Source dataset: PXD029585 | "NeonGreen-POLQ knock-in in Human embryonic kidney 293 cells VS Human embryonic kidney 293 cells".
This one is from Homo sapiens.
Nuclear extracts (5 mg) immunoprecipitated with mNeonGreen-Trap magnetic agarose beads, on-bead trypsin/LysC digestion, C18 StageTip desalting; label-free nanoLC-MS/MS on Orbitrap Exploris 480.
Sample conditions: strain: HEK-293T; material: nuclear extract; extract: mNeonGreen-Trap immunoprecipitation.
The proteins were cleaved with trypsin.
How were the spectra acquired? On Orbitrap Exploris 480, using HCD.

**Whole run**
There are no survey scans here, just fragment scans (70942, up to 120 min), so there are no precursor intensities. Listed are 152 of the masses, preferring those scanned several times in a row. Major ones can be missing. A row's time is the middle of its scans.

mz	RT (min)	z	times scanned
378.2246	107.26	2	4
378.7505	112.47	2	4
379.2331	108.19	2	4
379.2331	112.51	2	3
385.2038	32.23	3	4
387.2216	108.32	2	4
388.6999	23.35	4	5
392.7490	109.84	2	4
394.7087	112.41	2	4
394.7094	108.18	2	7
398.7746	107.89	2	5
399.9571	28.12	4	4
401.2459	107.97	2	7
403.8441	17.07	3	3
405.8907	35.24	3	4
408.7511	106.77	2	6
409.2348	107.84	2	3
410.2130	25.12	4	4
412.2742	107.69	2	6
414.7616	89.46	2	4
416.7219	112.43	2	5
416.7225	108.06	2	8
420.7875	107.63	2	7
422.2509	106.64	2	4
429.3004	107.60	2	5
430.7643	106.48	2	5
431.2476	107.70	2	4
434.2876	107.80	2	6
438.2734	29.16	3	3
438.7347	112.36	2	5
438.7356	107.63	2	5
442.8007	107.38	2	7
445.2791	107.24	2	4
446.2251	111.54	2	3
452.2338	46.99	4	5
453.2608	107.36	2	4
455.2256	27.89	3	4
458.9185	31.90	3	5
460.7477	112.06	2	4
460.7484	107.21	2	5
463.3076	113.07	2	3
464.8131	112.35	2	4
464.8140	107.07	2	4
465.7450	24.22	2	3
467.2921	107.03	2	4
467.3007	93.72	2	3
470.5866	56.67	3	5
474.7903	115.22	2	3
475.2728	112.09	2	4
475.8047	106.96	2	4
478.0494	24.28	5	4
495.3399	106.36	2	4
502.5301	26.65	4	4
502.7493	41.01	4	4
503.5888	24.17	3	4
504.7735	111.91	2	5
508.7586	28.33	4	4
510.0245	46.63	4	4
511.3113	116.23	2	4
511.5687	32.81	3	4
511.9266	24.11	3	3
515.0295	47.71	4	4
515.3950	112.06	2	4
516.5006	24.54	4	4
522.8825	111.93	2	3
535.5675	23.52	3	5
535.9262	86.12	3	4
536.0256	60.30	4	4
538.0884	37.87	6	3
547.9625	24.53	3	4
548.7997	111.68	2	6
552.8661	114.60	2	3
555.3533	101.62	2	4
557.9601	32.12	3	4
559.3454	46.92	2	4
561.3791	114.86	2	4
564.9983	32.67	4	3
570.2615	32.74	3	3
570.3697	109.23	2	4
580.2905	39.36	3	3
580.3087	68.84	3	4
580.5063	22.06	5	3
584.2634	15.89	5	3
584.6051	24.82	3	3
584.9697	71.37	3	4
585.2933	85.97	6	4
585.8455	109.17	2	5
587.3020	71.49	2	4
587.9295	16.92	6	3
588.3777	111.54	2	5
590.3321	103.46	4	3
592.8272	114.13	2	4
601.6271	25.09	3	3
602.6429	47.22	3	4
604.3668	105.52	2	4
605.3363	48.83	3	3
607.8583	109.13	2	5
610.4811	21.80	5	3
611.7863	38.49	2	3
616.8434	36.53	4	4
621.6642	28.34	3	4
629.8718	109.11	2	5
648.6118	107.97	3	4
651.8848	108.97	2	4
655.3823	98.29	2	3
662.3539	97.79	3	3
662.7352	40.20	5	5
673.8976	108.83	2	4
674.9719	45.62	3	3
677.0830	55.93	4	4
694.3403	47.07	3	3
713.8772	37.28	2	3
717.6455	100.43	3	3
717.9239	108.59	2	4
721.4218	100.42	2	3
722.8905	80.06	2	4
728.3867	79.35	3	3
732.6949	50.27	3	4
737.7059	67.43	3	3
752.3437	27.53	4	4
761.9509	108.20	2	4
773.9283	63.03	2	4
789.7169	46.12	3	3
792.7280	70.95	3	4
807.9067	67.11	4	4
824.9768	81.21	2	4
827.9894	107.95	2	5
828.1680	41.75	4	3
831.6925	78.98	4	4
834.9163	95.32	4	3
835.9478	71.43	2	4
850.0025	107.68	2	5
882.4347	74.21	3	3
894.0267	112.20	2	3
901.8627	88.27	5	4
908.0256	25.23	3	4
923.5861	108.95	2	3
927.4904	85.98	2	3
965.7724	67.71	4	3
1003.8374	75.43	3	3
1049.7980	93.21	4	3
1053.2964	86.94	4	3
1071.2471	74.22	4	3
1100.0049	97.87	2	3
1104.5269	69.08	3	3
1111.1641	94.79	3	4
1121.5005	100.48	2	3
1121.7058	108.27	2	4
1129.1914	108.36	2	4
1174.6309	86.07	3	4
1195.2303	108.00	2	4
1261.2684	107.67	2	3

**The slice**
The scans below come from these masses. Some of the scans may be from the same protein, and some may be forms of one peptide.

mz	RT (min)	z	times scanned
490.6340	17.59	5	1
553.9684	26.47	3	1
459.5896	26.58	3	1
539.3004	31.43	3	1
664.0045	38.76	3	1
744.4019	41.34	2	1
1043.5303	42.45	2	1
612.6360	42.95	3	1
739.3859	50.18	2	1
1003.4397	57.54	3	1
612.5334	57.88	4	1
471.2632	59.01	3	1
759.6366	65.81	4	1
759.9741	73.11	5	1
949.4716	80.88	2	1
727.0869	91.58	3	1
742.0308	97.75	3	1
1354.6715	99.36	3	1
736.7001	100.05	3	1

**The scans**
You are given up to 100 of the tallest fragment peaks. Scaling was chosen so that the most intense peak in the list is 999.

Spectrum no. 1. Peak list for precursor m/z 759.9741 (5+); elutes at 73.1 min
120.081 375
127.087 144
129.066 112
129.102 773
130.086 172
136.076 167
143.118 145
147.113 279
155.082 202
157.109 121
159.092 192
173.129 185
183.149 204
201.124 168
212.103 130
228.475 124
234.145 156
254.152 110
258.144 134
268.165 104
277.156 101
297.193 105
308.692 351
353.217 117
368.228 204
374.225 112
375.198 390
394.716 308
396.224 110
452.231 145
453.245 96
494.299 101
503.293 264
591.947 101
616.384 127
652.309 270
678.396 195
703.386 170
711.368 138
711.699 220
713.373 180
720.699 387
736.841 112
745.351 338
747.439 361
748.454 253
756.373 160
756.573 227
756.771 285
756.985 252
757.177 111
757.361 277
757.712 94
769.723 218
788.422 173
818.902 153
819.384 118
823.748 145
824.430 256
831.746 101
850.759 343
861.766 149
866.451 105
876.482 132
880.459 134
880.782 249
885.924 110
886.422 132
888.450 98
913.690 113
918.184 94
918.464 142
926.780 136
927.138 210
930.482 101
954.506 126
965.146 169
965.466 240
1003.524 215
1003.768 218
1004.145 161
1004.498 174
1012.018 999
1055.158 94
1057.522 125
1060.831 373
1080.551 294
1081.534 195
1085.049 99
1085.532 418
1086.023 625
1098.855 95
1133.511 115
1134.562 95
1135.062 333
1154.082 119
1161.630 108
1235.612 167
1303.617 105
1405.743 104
Ranked matches: {"RPPVLDESWIREQTTVDHFWGLDDDGDLKGGNK": "confident, 99%"}
Protein: SUN domain-containing protein 1 (SUN1, O94901)
Peak assignments:
F immonium	120.081
y1-H2O	129.102
y1-NH3	130.086
y1	147.113
W immonium	159.092
y6++	308.692
y4	375.198
y8++	394.716
y9++	452.231
y5	503.293
y16+++	591.947
y6	616.384
y13++	652.309
b6	678.396
b18+++	720.699
y14-NH3++	736.841
y14++	745.351
precursor-H2O^5	756.373
precursor-NH3^5	756.573
precursor-NH3^5 13C	756.771
b19+++	769.723
y8	788.422
b20+++	831.746
b21+++	850.759
y9-NH3	886.422
b22+++	888.450
b16++	954.506
b24+++	965.146
b17++	1012.018
b27+++	1060.831
b9	1080.551
y11	1133.511
b19++	1154.082
y13	1303.617

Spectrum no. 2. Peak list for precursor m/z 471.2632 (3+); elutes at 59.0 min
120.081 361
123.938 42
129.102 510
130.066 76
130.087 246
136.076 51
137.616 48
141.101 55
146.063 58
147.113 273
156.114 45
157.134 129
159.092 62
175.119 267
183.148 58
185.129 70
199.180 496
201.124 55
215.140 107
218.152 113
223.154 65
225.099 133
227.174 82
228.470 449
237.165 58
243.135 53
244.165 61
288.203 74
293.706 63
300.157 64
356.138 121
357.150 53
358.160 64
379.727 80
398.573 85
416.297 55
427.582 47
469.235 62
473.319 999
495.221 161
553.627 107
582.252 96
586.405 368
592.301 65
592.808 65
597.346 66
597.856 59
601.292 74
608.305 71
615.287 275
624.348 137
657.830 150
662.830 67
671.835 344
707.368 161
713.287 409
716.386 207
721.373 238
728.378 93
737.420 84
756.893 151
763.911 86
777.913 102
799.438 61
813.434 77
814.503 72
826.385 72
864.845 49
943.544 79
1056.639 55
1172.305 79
Ranked matches: {"MSHLEDILGKLR": "confident, 99%"}
Protein: SUN domain-containing protein 1 (SUN1, O94901)
Peak assignments:
y1	175.119
y4++	237.165
y2	288.203
y5++	293.706
b3	356.138
b6++	357.150
int LED	358.160
y10+++	398.573
y3	416.297
y11+++	427.582
y4	473.319
int HLED	495.221
y5	586.405
y10++	597.346
b6	713.287
y7	814.503
b7	826.385
y8	943.544
y9	1056.639

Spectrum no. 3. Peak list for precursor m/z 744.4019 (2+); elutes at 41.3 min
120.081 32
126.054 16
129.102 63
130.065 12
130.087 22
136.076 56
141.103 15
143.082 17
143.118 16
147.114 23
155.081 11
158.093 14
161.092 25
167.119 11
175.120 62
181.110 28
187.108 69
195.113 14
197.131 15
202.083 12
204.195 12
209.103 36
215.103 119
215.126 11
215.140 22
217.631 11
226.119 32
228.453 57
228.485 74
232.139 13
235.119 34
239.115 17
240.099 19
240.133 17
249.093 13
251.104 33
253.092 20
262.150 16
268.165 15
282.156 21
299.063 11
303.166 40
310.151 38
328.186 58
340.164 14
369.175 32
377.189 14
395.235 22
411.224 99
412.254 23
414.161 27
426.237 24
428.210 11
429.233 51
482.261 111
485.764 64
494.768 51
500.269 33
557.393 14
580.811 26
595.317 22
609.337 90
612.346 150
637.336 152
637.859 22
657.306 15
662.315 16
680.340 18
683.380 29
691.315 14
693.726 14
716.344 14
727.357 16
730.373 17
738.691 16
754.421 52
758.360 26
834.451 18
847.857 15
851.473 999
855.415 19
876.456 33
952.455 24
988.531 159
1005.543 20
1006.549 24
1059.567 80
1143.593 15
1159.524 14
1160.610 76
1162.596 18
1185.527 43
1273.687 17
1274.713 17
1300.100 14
Ranked matches: {"DVLTAHPAAPGPVSR": "confident, 99%"}
Protein: SUN domain-containing protein 1 (SUN1, O94901)
Peak assignments:
int AA	143.082
int PG	155.081
y1-NH3	158.093
y1	175.120
int AH-CO	181.110
a2	187.108
int AH	209.103
b2	215.103
int LT	215.140
int APG	226.119
int HP	235.119
int PAA	240.133
y2	262.150
int TAH	310.151
b3	328.186
int AHPA	377.189
b4-H2O	411.224
y9++	426.237
b4	429.233
b5-H2O	482.261
y10-H2O++	485.764
y10++	494.768
b5	500.269
y12++	580.811
y6-NH3	595.317
a6	609.337
y6	612.346
b6	637.336
y7	683.380
y8	754.421
y9-NH3	834.451
y9	851.473
b9	876.456
y10	988.531
y11	1059.567
y12-NH3	1143.593
y12	1160.610
y13	1273.687

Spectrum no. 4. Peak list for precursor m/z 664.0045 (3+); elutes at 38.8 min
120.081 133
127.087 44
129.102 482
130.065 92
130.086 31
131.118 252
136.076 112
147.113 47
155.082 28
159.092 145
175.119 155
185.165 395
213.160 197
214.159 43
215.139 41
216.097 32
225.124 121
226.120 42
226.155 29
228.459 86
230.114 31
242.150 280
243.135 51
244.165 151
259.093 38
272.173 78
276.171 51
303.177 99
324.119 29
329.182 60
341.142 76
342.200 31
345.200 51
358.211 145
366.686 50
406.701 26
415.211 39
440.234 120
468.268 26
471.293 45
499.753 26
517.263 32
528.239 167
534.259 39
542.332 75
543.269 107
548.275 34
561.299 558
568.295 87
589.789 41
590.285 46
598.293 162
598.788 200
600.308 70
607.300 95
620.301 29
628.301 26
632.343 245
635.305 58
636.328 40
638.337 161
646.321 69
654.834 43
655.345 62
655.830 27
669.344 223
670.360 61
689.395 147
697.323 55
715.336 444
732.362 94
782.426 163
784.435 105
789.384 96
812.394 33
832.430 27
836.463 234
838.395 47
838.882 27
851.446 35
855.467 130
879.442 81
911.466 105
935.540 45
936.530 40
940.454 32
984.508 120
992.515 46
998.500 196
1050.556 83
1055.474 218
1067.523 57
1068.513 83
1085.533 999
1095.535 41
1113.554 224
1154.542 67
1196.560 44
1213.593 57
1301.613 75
Ranked matches: {"TQRVDDPQDVFKPTTSR": "confident, 99%"}
Protein: SUN domain-containing protein 1 (SUN1, O94901)
Peak assignments:
F immonium	120.081
y1	175.119
b2	230.114
y6++	345.200
b7++	406.701
y8++	468.268
y9-NH3++	517.263
b9++	528.239
y5	561.299
b5	600.308
y11++	638.337
y6	689.395
b6-H2O	697.323
b6	715.336
b7	812.394
y7	836.463
y8	935.540
b8	940.454
y9	1050.556
b9	1055.474
b10	1154.542
b11	1301.613
Apparently also in the isolation window: VLEEANQAINPK [z=2] - y1 147.113, b2 213.160, y2 244.165, b3 342.200, y4 471.293, y5 542.332, y7 784.435, y8 855.467, y9 984.508, y10 1113.554

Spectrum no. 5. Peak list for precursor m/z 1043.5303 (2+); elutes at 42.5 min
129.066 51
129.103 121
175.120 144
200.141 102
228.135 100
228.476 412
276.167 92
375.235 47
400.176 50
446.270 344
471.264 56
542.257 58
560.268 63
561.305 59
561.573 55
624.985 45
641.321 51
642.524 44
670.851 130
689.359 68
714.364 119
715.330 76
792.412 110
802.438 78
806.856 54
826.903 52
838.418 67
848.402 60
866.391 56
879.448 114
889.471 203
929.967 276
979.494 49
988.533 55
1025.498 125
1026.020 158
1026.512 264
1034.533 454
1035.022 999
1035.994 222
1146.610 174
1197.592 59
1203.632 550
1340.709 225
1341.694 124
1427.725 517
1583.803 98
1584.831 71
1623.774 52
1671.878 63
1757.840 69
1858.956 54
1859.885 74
Ranked matches: {"QVTSSGVSHGGTVSLQDAVTR": "confident, 99%"}
Protein: SUN domain-containing protein 1 (SUN1, O94901)
Peak assignments:
y1	175.120
a2	200.141
b2	228.135
y2	276.167
y3	375.235
y4	446.270
b6-H2O	542.257
b6	560.268
y5	561.305
b7-H2O	641.321
y13++	670.851
y6	689.359
y14++	714.364
y16++	792.412
y7	802.438
b9-NH3	866.391
y18++	879.448
y8	889.471
y19++	929.967
y20++	979.494
y9	988.533
precursor-H2O++	1034.533
precursor-NH3++	1035.022
y11	1146.610
b13	1197.592
y12	1203.632
y13	1340.709
y14	1427.725
y16	1583.803
b17-NH3	1623.774
y19	1858.956

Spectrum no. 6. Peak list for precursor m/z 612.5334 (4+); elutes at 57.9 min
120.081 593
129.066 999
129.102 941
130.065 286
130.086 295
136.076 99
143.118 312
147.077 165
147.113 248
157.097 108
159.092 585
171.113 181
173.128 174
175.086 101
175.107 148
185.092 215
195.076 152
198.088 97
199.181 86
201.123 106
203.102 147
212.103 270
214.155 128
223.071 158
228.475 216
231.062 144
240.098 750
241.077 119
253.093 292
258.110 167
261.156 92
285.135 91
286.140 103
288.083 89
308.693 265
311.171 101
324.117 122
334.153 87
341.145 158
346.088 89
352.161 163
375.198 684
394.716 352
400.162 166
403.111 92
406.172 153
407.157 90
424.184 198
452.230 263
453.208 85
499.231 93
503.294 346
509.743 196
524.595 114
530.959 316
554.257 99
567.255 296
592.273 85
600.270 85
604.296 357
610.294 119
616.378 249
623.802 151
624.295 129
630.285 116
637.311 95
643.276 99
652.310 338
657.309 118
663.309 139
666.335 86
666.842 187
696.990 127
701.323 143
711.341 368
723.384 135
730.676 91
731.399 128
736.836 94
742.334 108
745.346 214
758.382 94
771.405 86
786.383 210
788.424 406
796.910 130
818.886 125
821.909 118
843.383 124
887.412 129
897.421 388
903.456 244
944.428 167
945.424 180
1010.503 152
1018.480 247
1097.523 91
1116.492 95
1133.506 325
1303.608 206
Relative to scan 1, the neutral mass is about 1348.73 Da lighter. Recurring here: scan 1's y6++, y8, y8++, y9++, y11, y13, y13++ and y14++.
Ranked matches: {"EQTTVDHFWGLDDDGDLKGGNK": "confident, 99%"}
Protein: SUN domain-containing protein 1 (SUN1, O94901)
Peak assignments:
F immonium	120.081
y1-H2O	129.102
y1-NH3	130.086
int GL-CO	143.118
y1	147.113
W immonium	159.092
int GL	171.113
int TV-CO	173.128
int TT-CO	175.107
int TT-H2O	185.092
int TV	201.123
int TT	203.102
int DD	231.062
b2-H2O	240.098
int DH	253.093
b2	258.110
y2	261.156
int HF	285.135
int GLD	286.140
int DDG	288.083
y6++	308.693
int FW	334.153
b3-H2O	341.145
int DDD	346.088
int VDH	352.161
y4	375.198
y8++	394.716
int DHF	400.162
int DDDG	403.111
y9++	452.230
int TVDH	453.208
int VDHF	499.231
y5	503.294
y10++	509.743
y11++	567.255
y6	616.378
y12++	623.802
y17+++	630.285
y13++	652.310
y18+++	663.309
y19+++	696.990
y20+++	730.676
y7	731.399
y14-NH3++	736.836
y14++	745.346
y8-NH3	771.405
y8	788.424
y15++	818.886
y16++	887.412
y9	903.456
y10	1018.480
y11	1133.506
y13	1303.608
Apparently also in the isolation window: QSIWTNFSSR [z=2] - y5 610.294, y6 711.341, y7 897.421, y8 1010.503

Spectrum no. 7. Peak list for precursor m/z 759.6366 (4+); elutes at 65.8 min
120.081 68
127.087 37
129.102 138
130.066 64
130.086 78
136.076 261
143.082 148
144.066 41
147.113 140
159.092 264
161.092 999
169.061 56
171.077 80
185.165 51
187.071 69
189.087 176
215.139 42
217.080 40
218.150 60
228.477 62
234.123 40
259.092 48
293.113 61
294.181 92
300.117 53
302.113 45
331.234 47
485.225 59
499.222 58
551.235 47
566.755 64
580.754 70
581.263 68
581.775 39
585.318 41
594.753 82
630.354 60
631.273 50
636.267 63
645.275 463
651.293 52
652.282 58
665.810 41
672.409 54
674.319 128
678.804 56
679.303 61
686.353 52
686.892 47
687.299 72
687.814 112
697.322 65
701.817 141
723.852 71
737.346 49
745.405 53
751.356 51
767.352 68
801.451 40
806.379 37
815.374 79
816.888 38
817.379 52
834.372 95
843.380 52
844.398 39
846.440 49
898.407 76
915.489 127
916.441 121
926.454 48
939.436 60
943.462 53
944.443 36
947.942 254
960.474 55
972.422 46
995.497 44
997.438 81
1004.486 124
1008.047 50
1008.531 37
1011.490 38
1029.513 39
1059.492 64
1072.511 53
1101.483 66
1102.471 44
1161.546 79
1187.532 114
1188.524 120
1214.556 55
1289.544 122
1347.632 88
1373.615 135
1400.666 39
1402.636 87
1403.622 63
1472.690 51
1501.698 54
Ranked matches: {"IRPSECETLGSNLGHNADLLNENNILAK": "probable, 90%"}
Protein: Zinc finger protein 90 homolog (ZFP90, Q8TF47)
Peak assignments:
b2-NH3++	127.087
y1-H2O	129.102
y1-NH3	130.086
y1	147.113
y2	218.150
y3	331.234
y6	672.409
y7	801.451
b7	815.374
b8-H2O	898.407
y8	915.489
b18-NH3++	939.436
b18++	947.942
y19-NH3++	995.497
b19++	1004.486
b9-H2O	1011.490
b9	1029.513

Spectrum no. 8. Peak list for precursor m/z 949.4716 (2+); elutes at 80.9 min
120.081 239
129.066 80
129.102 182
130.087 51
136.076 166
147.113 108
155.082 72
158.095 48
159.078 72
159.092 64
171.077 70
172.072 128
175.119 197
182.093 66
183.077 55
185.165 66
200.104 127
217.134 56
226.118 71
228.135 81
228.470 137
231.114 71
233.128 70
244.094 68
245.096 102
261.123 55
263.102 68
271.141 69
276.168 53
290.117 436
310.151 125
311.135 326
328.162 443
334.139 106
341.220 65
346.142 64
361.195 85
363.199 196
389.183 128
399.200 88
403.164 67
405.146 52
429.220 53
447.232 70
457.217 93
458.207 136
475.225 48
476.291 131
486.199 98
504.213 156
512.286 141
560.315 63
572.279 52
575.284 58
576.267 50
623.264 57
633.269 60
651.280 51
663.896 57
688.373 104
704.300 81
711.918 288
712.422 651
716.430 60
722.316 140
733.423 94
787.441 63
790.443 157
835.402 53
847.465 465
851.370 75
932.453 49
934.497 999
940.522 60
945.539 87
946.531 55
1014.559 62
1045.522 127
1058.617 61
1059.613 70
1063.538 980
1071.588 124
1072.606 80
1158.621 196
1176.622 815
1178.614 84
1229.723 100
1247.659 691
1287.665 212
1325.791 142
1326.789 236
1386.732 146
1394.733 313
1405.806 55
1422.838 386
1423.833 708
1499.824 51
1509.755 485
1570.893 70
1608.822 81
Ranked matches: {"TGMVDFALESGGGSILSTR": "confident, 99%"}
Protein: SUN domain-containing protein 1 (SUN1, O94901)
Peak assignments:
F immonium	120.081
y1-NH3	158.095
b2	159.078
int GGG	172.072
y1	175.119
int MV	231.114
int DF	263.102
y2	276.168
b3	290.117
int DFA	334.139
int MVD	346.142
y3	363.199
b4	389.183
int GMVD	403.164
b5-H2O	486.199
b5	504.213
b6-H2O	633.269
b6	651.280
b7	722.316
y7	733.423
y8	790.443
b8	835.402
y9	847.465
y10	934.497
y11-H2O	1045.522
y11	1063.538
y12-H2O	1158.621
y12	1176.622
y13	1247.659
y14	1394.733
y15	1509.755
y16	1608.822

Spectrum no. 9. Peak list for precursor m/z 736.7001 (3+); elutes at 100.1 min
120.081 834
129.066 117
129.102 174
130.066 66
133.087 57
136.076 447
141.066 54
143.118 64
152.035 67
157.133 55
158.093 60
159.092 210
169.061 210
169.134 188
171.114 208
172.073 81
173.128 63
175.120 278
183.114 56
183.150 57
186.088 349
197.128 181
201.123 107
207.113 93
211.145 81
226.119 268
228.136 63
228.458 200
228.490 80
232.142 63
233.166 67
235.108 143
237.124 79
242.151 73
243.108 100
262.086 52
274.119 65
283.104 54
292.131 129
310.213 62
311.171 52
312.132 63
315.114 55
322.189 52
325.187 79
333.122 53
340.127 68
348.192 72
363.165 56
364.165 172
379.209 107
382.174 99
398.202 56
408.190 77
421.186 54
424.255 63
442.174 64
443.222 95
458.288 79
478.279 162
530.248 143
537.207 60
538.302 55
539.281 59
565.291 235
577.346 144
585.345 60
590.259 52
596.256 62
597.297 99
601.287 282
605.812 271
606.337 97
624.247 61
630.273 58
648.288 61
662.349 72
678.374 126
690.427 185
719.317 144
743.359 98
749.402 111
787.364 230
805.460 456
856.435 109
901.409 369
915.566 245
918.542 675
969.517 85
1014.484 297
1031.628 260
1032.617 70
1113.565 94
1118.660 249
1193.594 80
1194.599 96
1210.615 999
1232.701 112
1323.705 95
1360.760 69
Ranked matches: {"GQGNFFSFLPVLNWASMHR": "confident, 99%"}
Protein: SUN domain-containing protein 1 (SUN1, O94901)
Peak assignments:
F immonium	120.081
a2	158.093
W immonium	159.092
b2-NH3	169.061
y1	175.120
b2	186.088
b3	243.108
int LPV	310.213
b4-NH3	340.127
int SFL	348.192
int FFS-H2O	364.165
int FFS	382.174
int PVLN	424.255
y3	443.222
y4	530.248
y10-NH3++	597.297
y5	601.287
y10++	605.812
y11++	662.349
y6	787.364
y7	901.409
y8	1014.484
y9	1113.565
y10-NH3	1193.594
b11	1194.599
y10	1210.615
y11	1323.705
Apparently also in the isolation window: DEKEQLIIPQVPLFNILAK [z=3] - b5 630.273, b6 743.359, b7 856.435, y8 915.566

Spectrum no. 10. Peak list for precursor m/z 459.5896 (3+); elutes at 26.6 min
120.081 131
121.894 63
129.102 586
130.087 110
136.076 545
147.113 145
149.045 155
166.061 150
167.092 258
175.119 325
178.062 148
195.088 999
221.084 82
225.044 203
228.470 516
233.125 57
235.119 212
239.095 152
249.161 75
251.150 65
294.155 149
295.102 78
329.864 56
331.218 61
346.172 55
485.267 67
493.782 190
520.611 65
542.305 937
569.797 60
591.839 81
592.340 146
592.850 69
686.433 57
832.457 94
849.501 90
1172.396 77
Ranked matches: {"GHVPHYLLERR": "confident, 99%"}
Protein: Enkurin domain-containing protein 1 (ENKD1, Q9H0I2)
Peak assignments:
Y immonium	136.076
a2	167.092
y1	175.119
b2	195.088
int PH	235.119
b3	294.155
y2	331.218
b6++	346.172
y7-NH3++	485.267
y7++	493.782
y8++	542.305
y9++	591.839
y5	686.433
y6-NH3	832.457
y6	849.501

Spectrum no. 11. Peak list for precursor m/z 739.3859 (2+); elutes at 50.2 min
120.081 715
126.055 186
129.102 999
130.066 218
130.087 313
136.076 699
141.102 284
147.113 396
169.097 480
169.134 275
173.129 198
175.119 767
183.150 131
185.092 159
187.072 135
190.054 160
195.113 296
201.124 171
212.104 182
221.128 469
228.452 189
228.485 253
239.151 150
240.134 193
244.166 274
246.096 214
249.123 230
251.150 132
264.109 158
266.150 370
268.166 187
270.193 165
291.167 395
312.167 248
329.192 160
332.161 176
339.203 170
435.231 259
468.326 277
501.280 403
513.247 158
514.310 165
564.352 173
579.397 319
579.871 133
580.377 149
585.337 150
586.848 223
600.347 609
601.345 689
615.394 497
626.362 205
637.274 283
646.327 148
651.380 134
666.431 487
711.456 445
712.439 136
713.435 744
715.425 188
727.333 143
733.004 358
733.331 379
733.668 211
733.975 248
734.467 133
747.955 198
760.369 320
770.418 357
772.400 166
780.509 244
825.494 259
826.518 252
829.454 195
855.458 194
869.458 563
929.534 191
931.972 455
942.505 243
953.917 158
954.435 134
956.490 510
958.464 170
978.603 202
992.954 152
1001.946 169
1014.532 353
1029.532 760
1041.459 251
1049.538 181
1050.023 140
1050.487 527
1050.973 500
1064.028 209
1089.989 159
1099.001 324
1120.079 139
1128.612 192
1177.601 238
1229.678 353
Ranked matches: {"TFTVSSSLTEHIR": "probable, 90%"}
Protein: Zinc finger protein 778 (ZNF778, Q96MU6)
Peak assignments:
F immonium	120.081
y1	175.119
a2	221.128
b2	249.123
y2-H2O	270.193
b3-H2O	332.161
y7	855.458
y8	942.505
y9	1029.532
y10	1128.612

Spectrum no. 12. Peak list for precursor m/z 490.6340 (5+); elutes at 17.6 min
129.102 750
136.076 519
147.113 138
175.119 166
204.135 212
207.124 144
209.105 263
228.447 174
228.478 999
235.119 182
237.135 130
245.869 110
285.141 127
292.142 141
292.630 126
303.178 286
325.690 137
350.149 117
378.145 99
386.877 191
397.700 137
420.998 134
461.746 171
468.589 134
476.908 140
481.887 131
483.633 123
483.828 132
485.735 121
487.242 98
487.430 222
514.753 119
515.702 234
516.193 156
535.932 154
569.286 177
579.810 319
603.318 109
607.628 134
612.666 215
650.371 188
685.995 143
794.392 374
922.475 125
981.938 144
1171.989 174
Ranked matches: {"QEHPHTDSDLMHVKPQHEQR": "probable, 90%"}
Protein: Lymphoid enhancer-binding factor 1 (LEF1, Q9UJU2)
Peak assignments:
y1	175.119
y4++	285.141
y2	303.178
b3-NH3	378.145
y9+++	386.877
y6++	397.700
y7++	461.746
b9-NH3++	515.702
y4	569.286
y9++	579.810
y15+++	607.628
y6	794.392
y7	922.475

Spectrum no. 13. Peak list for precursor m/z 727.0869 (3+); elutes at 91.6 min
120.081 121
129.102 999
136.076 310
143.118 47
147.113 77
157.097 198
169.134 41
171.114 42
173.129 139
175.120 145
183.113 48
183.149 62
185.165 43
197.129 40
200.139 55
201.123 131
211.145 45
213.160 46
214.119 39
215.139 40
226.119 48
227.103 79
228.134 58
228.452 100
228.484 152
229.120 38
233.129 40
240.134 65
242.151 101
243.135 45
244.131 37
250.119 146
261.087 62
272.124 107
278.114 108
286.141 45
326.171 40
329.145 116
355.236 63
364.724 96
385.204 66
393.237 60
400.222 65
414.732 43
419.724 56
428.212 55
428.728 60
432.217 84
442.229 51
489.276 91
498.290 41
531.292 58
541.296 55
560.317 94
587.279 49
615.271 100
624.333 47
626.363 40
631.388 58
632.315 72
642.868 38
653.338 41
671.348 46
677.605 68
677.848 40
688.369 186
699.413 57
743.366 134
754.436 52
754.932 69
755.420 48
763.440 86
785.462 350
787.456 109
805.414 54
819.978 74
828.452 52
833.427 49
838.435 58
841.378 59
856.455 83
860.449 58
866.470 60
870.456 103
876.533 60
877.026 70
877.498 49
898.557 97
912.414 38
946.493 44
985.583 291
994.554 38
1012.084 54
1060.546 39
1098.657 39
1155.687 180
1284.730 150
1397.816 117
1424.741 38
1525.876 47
Ranked matches: {"GVGDVLLQLEGISLGPGASLKR": "confident, 99%"}
Protein: Enkurin domain-containing protein 1 (ENKD1, Q9H0I2)
Peak assignments:
a2	129.102
int GI-CO	143.118
b2	157.097
int GI	171.114
int IS-CO	173.129
y1	175.120
int IS-H2O	183.113
int VL-CO	185.165
y3-NH3++	200.139
int IS	201.123
int VL	213.160
b3	214.119
int LE-CO	215.139
int PGA	226.119
int LQ	242.151
int LE	243.135
int VGD	272.124
b4	329.145
int LLQ	355.236
y7++	364.724
y8++	393.237
a5	400.222
b5	428.212
b6	541.296
y6	631.388
y13++	642.868
y14++	699.413
y15-H2O++	754.436
y15-NH3++	754.932
y15++	763.440
y8	785.462
y16++	819.978
y17++	876.533
y9	898.557
y10	985.583
b21-NH3++	994.554
y20++	1012.084
y11	1098.657
y12	1155.687
y13	1284.730
y14	1397.816
y15	1525.876

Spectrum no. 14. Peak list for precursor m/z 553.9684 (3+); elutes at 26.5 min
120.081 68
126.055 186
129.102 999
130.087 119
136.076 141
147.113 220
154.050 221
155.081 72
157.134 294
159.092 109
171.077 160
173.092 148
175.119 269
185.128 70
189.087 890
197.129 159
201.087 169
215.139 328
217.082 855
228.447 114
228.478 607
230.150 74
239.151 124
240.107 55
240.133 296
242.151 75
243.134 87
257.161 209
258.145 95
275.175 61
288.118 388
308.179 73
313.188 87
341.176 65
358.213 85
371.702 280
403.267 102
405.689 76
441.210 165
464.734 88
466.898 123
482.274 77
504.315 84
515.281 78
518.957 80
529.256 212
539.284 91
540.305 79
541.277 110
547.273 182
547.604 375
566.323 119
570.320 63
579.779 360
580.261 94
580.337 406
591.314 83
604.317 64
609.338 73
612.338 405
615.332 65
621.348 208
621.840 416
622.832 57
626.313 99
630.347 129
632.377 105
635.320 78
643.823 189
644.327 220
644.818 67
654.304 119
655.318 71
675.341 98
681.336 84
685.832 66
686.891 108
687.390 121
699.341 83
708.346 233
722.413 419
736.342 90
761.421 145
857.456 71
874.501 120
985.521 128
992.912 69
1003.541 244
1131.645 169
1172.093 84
Ranked matches: {"SEAIQKELEQTKQK": "confident, 99%"}
Protein: SUN domain-containing protein 1 (SUN1, O94901)
Peak assignments:
y1-H2O	129.102
y1-NH3	130.087
y1	147.113
a2	189.087
b2	217.082
y2-H2O	257.161
y2-NH3	258.145
y2	275.175
b3	288.118
y5-NH3++	308.179
int AIQ	313.188
y3	403.267
y4	504.315
b5	529.256
y9++	566.323
y10-H2O++	621.348
y10-NH3++	621.840
y10++	630.347
y5	632.377
y11++	686.891
y11++ 13C	687.390
y12++	722.413
y6	761.421
y7	874.501
y8-H2O	985.521
y8	1003.541
y9	1131.645

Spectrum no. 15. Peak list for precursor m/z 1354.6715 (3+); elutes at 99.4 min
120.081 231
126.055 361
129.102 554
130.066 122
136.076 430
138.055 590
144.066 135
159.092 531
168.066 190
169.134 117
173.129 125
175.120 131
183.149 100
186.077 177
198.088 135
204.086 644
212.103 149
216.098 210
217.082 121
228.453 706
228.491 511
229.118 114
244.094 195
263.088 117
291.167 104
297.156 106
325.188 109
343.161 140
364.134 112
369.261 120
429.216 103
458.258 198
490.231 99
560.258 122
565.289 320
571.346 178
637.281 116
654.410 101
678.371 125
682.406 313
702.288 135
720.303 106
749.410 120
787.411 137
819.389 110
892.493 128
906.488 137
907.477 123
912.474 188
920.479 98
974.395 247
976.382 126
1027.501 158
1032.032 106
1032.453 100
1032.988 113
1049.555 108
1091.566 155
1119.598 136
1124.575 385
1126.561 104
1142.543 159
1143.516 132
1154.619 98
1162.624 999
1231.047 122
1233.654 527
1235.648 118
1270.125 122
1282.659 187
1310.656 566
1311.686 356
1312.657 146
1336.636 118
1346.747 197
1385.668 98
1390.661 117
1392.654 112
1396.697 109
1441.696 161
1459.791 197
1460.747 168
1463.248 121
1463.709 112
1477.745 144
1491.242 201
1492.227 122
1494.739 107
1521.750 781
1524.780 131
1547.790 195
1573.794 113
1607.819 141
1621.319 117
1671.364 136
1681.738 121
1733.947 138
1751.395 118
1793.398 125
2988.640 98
Ranked matches: {"RVLPCIPSEEWPNPPTLQEAGLSHTEVLFVQDLTDE as its M+2 isotope": "probable, 90%"}
Protein: FAS-associated factor 2 (FAF2, Q96CS3)
Peak assignments:
b2-NH3++	120.081
W immonium	159.092
y2	263.088
int VQD	343.161
y3	364.134
b3	369.261
int FVQD	490.231
a6	654.410
b6	682.406
y6-H2O	702.288
y6	720.303
b10	1124.575
y23++	1270.125
a11	1282.659
b11	1310.656
b26++	1441.696
b27++	1491.242
b13	1521.750
b28++	1547.790
b29++	1621.319

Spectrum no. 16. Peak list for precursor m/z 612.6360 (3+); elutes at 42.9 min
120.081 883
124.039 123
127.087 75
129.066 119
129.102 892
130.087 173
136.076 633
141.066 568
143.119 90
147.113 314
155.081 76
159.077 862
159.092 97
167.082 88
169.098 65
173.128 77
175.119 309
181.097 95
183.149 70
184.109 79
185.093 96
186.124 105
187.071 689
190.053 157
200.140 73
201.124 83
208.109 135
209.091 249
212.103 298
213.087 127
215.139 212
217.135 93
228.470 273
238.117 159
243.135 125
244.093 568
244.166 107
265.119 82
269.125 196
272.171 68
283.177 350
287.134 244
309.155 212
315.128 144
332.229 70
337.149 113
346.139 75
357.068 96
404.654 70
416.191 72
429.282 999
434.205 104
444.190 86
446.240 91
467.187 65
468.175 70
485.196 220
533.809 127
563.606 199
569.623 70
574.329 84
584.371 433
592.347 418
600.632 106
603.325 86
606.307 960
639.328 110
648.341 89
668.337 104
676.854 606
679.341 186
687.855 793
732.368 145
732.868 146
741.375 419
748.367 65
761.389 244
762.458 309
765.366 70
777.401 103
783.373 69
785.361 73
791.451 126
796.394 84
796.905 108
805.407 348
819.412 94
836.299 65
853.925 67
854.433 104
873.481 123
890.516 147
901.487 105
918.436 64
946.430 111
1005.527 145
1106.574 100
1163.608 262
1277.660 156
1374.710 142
Ranked matches: {"GEGAFPNGTDQGIYPGKK": "confident, 99%"}
Protein: Zinc finger protein 90 homolog (ZFP90, Q8TF47)
Peak assignments:
F immonium	120.081
int PG-CO	127.087
int GA	129.066
y1-H2O	129.102
y1-NH3	130.087
Y immonium	136.076
y1	147.113
int PG	155.081
a2	159.077
int PN-CO	184.109
int GK	186.124
b2	187.071
int PN	212.103
b3	244.093
int PNG	269.125
int PGK	283.177
a4	287.134
b4	315.128
y3	332.229
int FPNG	416.191
y4	429.282
b5-H2O	444.190
int YPGK	446.240
int PNGTD	485.196
y5	592.347
y12++	639.328
y13-NH3++	679.341
y13++	687.855
y14++	761.389
y7	762.458
y15++	796.905
y8-NH3	873.481
y8	890.516
y9	1005.527
y10	1106.574
y11	1163.608
y12	1277.660
y13	1374.710

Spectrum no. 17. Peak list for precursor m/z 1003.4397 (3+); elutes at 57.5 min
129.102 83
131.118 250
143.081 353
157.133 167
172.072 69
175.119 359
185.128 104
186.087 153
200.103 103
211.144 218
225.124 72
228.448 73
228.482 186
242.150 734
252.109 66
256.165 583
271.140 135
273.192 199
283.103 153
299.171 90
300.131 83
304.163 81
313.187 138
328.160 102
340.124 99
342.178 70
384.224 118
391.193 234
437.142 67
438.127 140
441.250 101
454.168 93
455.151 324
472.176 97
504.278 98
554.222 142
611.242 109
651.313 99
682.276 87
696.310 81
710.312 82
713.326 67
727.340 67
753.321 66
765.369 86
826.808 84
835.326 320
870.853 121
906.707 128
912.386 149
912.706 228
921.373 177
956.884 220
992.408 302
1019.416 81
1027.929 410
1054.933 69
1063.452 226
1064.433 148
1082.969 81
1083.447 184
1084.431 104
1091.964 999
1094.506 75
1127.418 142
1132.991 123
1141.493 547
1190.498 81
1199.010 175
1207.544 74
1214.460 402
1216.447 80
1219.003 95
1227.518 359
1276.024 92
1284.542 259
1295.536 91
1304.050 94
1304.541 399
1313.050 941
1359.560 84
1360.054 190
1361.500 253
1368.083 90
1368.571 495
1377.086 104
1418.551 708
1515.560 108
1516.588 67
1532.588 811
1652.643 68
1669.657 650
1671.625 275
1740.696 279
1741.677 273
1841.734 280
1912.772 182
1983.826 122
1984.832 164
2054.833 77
Ranked matches: {"AAIQGNGDVGAAAATAHNGFSCS(-18.01)NCSM(+15.99)LSER": "possible, 40%", "AAIQGNGDVGAAAATAHNGFSCSNCS(-18.01)M(+15.99)LSER": "possible, 40%"}
Protein: SUN domain-containing protein 1 (SUN1, O94901), if the peptide is right
Peak assignments, taking the likeliest candidate:
b2	143.081
int AI-CO	157.133
int GN	172.072
y1	175.119
int AI	185.128
int QG	186.087
int GAA	200.103
int IQ	242.150
int HN	252.109
b3	256.165
int GAAA	271.140
int IQG	299.171
int QGN	300.131
y2	304.163
int AIQ	313.187
b4	384.224
y3	391.193
b5	441.250
y4	504.278
y5	651.313
b8-NH3	710.312
b8	727.340
y15-NH3++	826.808
y15++	835.326
y16++	870.853
y17++	921.373
y18++	956.884
y19++	992.408
y20-NH3++	1019.416
y20++	1027.929
y21-NH3++	1054.933
y21++	1063.452
y22-H2O++	1082.969
y22-NH3++	1083.447
y22++	1091.964
y10	1127.418
y23-NH3++	1132.991
y23++	1141.493
y24-NH3++	1190.498
y24++	1199.010
y11	1214.460
y25-NH3++	1219.003
y25++	1227.518
y26-NH3++	1276.024
y26++	1284.542
y27-H2O++	1304.050
y27-NH3++	1304.541
y27++	1313.050
y28-H2O++	1368.083
y28-NH3++	1368.571
y28++	1377.086
y13	1418.551
y14-NH3	1515.560
y14	1532.588
y15-NH3	1652.643
y15	1669.657
y16	1740.696
y17	1841.734
y18	1912.772
y19	1983.826
y19 13C	1984.832
y20	2054.833

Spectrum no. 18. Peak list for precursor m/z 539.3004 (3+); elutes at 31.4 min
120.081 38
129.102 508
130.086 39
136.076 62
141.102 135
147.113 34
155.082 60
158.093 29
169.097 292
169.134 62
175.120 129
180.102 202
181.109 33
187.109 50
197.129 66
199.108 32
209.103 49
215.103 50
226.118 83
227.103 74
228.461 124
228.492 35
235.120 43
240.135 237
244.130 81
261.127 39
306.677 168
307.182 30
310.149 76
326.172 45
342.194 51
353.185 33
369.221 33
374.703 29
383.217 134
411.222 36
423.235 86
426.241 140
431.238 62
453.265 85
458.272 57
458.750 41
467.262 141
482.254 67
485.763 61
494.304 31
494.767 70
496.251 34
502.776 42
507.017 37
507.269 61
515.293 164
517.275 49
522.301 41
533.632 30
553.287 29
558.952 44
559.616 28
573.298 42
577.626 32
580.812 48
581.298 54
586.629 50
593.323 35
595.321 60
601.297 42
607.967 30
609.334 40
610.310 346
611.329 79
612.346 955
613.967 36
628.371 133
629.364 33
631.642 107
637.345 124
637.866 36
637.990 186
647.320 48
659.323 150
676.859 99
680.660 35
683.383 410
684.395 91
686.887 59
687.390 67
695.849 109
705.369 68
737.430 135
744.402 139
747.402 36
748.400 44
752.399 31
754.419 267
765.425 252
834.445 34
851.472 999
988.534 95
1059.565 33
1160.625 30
Relative to scan 3, this peptide measures about 128.09 Da heavier. Recurring here: that scan's y8, y9, y9++, y10, y10++, y11, y12 and y12++. Shifted by that mass: that scan's b5 to 628.371 (b6 here), b6 to 765.425 (b7 here).
Ranked matches: {"KDVLTAHPAAPGPVSR": "confident, 99%"}
Protein: SUN domain-containing protein 1 (SUN1, O94901)
Peak assignments:
int PA-CO	141.102
int PG	155.082
y1-NH3	158.093
int PA	169.097
int PV-CO	169.134
y1	175.120
int AH-CO	181.109
int VS	187.109
int PV	197.129
int AH	209.103
int DV	215.103
b2-H2O	226.118
b2-NH3	227.103
int HP	235.120
int PAA	240.135
b2	244.130
y6++	306.677
int TAH	310.149
b3-NH3	326.172
y7++	342.194
b7-NH3++	374.703
b7++	383.217
b8-NH3++	423.235
y9++	426.241
y4	458.272
b9-NH3++	458.750
b9++	467.262
y10-H2O++	485.763
y10++	494.767
b10++	502.776
y5	515.293
precursor-NH3+++	533.632
y12++	580.812
y6-NH3	595.321
y6	612.346
b6	628.371
y13++	637.345
y7	683.383
y14++	686.887
y14++ 13C	687.390
a7	737.430
y15++	744.402
b7-NH3	748.400
y8	754.419
b7	765.425
y9-NH3	834.445
y9	851.472
y10	988.534
y11	1059.565
y12	1160.625

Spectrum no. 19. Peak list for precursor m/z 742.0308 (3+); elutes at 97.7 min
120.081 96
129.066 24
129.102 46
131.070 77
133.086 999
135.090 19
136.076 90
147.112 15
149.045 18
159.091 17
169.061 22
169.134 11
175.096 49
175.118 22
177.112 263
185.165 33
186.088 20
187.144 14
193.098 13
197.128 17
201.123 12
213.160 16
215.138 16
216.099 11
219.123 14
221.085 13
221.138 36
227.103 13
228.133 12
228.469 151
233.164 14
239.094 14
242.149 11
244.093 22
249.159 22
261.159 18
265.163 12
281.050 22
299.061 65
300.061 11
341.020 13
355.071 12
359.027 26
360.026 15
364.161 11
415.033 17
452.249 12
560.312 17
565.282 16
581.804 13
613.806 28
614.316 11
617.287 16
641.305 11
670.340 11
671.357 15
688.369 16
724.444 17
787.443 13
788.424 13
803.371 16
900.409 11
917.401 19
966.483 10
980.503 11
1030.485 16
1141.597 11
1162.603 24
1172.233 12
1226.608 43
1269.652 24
Against scan 9, this peptide measures about 15.99 Da heavier. Shared peaks include that scan's b2 and y1. Shifted by that mass: that scan's y5 to 617.287, y6 to 803.371, y7 to 917.401, y8 to 1030.485, y10 to 1226.608.
Ranked matches: {"GQGNFFSFLPVLNWASM(+15.99)HR": "probable, 90%"}
Protein: SUN domain-containing protein 1 (SUN1, O94901)
Peak assignments:
F immonium	120.081
W immonium	159.091
b2-NH3	169.061
y1	175.118
b2	186.088
y9++	565.282
y10-CH4SO++	581.804
y10++	613.806
y5	617.287
y11++	670.340
y6	803.371
y7	917.401
y8-CH4SO	966.483
y8	1030.485
y10-CH4SO	1162.603
y10	1226.608

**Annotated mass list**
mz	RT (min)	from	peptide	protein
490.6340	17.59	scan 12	QEHPHTDSDLMHVKPQHEQR	LEF1
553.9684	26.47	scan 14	SEAIQKELEQTKQK	SUN1
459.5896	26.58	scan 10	GHVPHYLLERR	ENKD1
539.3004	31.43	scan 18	KDVLTAHPAAPGPVSR	SUN1
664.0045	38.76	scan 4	TQRVDDPQDVFKPTTSR	SUN1
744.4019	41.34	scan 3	DVLTAHPAAPGPVSR	SUN1
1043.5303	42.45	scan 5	QVTSSGVSHGGTVSLQDAVTR	SUN1
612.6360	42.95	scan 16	GEGAFPNGTDQGIYPGKK	ZFP90
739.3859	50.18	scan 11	TFTVSSSLTEHIR	ZNF778
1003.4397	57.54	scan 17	AAIQGNGDVGAAAATAHNGFSCS(-18.01)NCSM(+15.99)LSER (only a guess)	SUN1, if the peptide is right
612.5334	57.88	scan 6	EQTTVDHFWGLDDDGDLKGGNK	SUN1
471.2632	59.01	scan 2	MSHLEDILGKLR	SUN1
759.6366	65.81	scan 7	IRPSECETLGSNLGHNADLLNENNILAK	ZFP90
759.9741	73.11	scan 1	RPPVLDESWIREQTTVDHFWGLDDDGDLKGGNK	SUN1
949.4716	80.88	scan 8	TGMVDFALESGGGSILSTR	SUN1
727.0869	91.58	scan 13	GVGDVLLQLEGISLGPGASLKR	ENKD1
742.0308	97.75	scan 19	GQGNFFSFLPVLNWASM(+15.99)HR	SUN1
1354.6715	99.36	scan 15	RVLPCIPSEEWPNPPTLQEAGLSHTEVLFVQDLTDE as its M+2 isotope	FAF2
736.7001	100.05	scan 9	GQGNFFSFLPVLNWASMHR	SUN1

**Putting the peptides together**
- Scans 1, 2, 3, 4, 5, 6, 8, 9, 14, 18 and 19: 10 peptides of SUN domain-containing protein 1 (SUN1, O94901). These scans cover residues 110-163, 195-210, 310-345, 435-446, 449-462 and 611-629 of its 785 residues. Scan 17 may belong here too.
- Scans 7 and 16: 2 peptides of Zinc finger protein 90 homolog (ZFP90, Q8TF47). These scans cover residues 180-207 and 235-252 of its 636 residues.
- Scans 10 and 13: 2 peptides of Enkurin domain-containing protein 1 (ENKD1, Q9H0I2). These scans cover residues 73-94 and 243-253 of its 346 residues.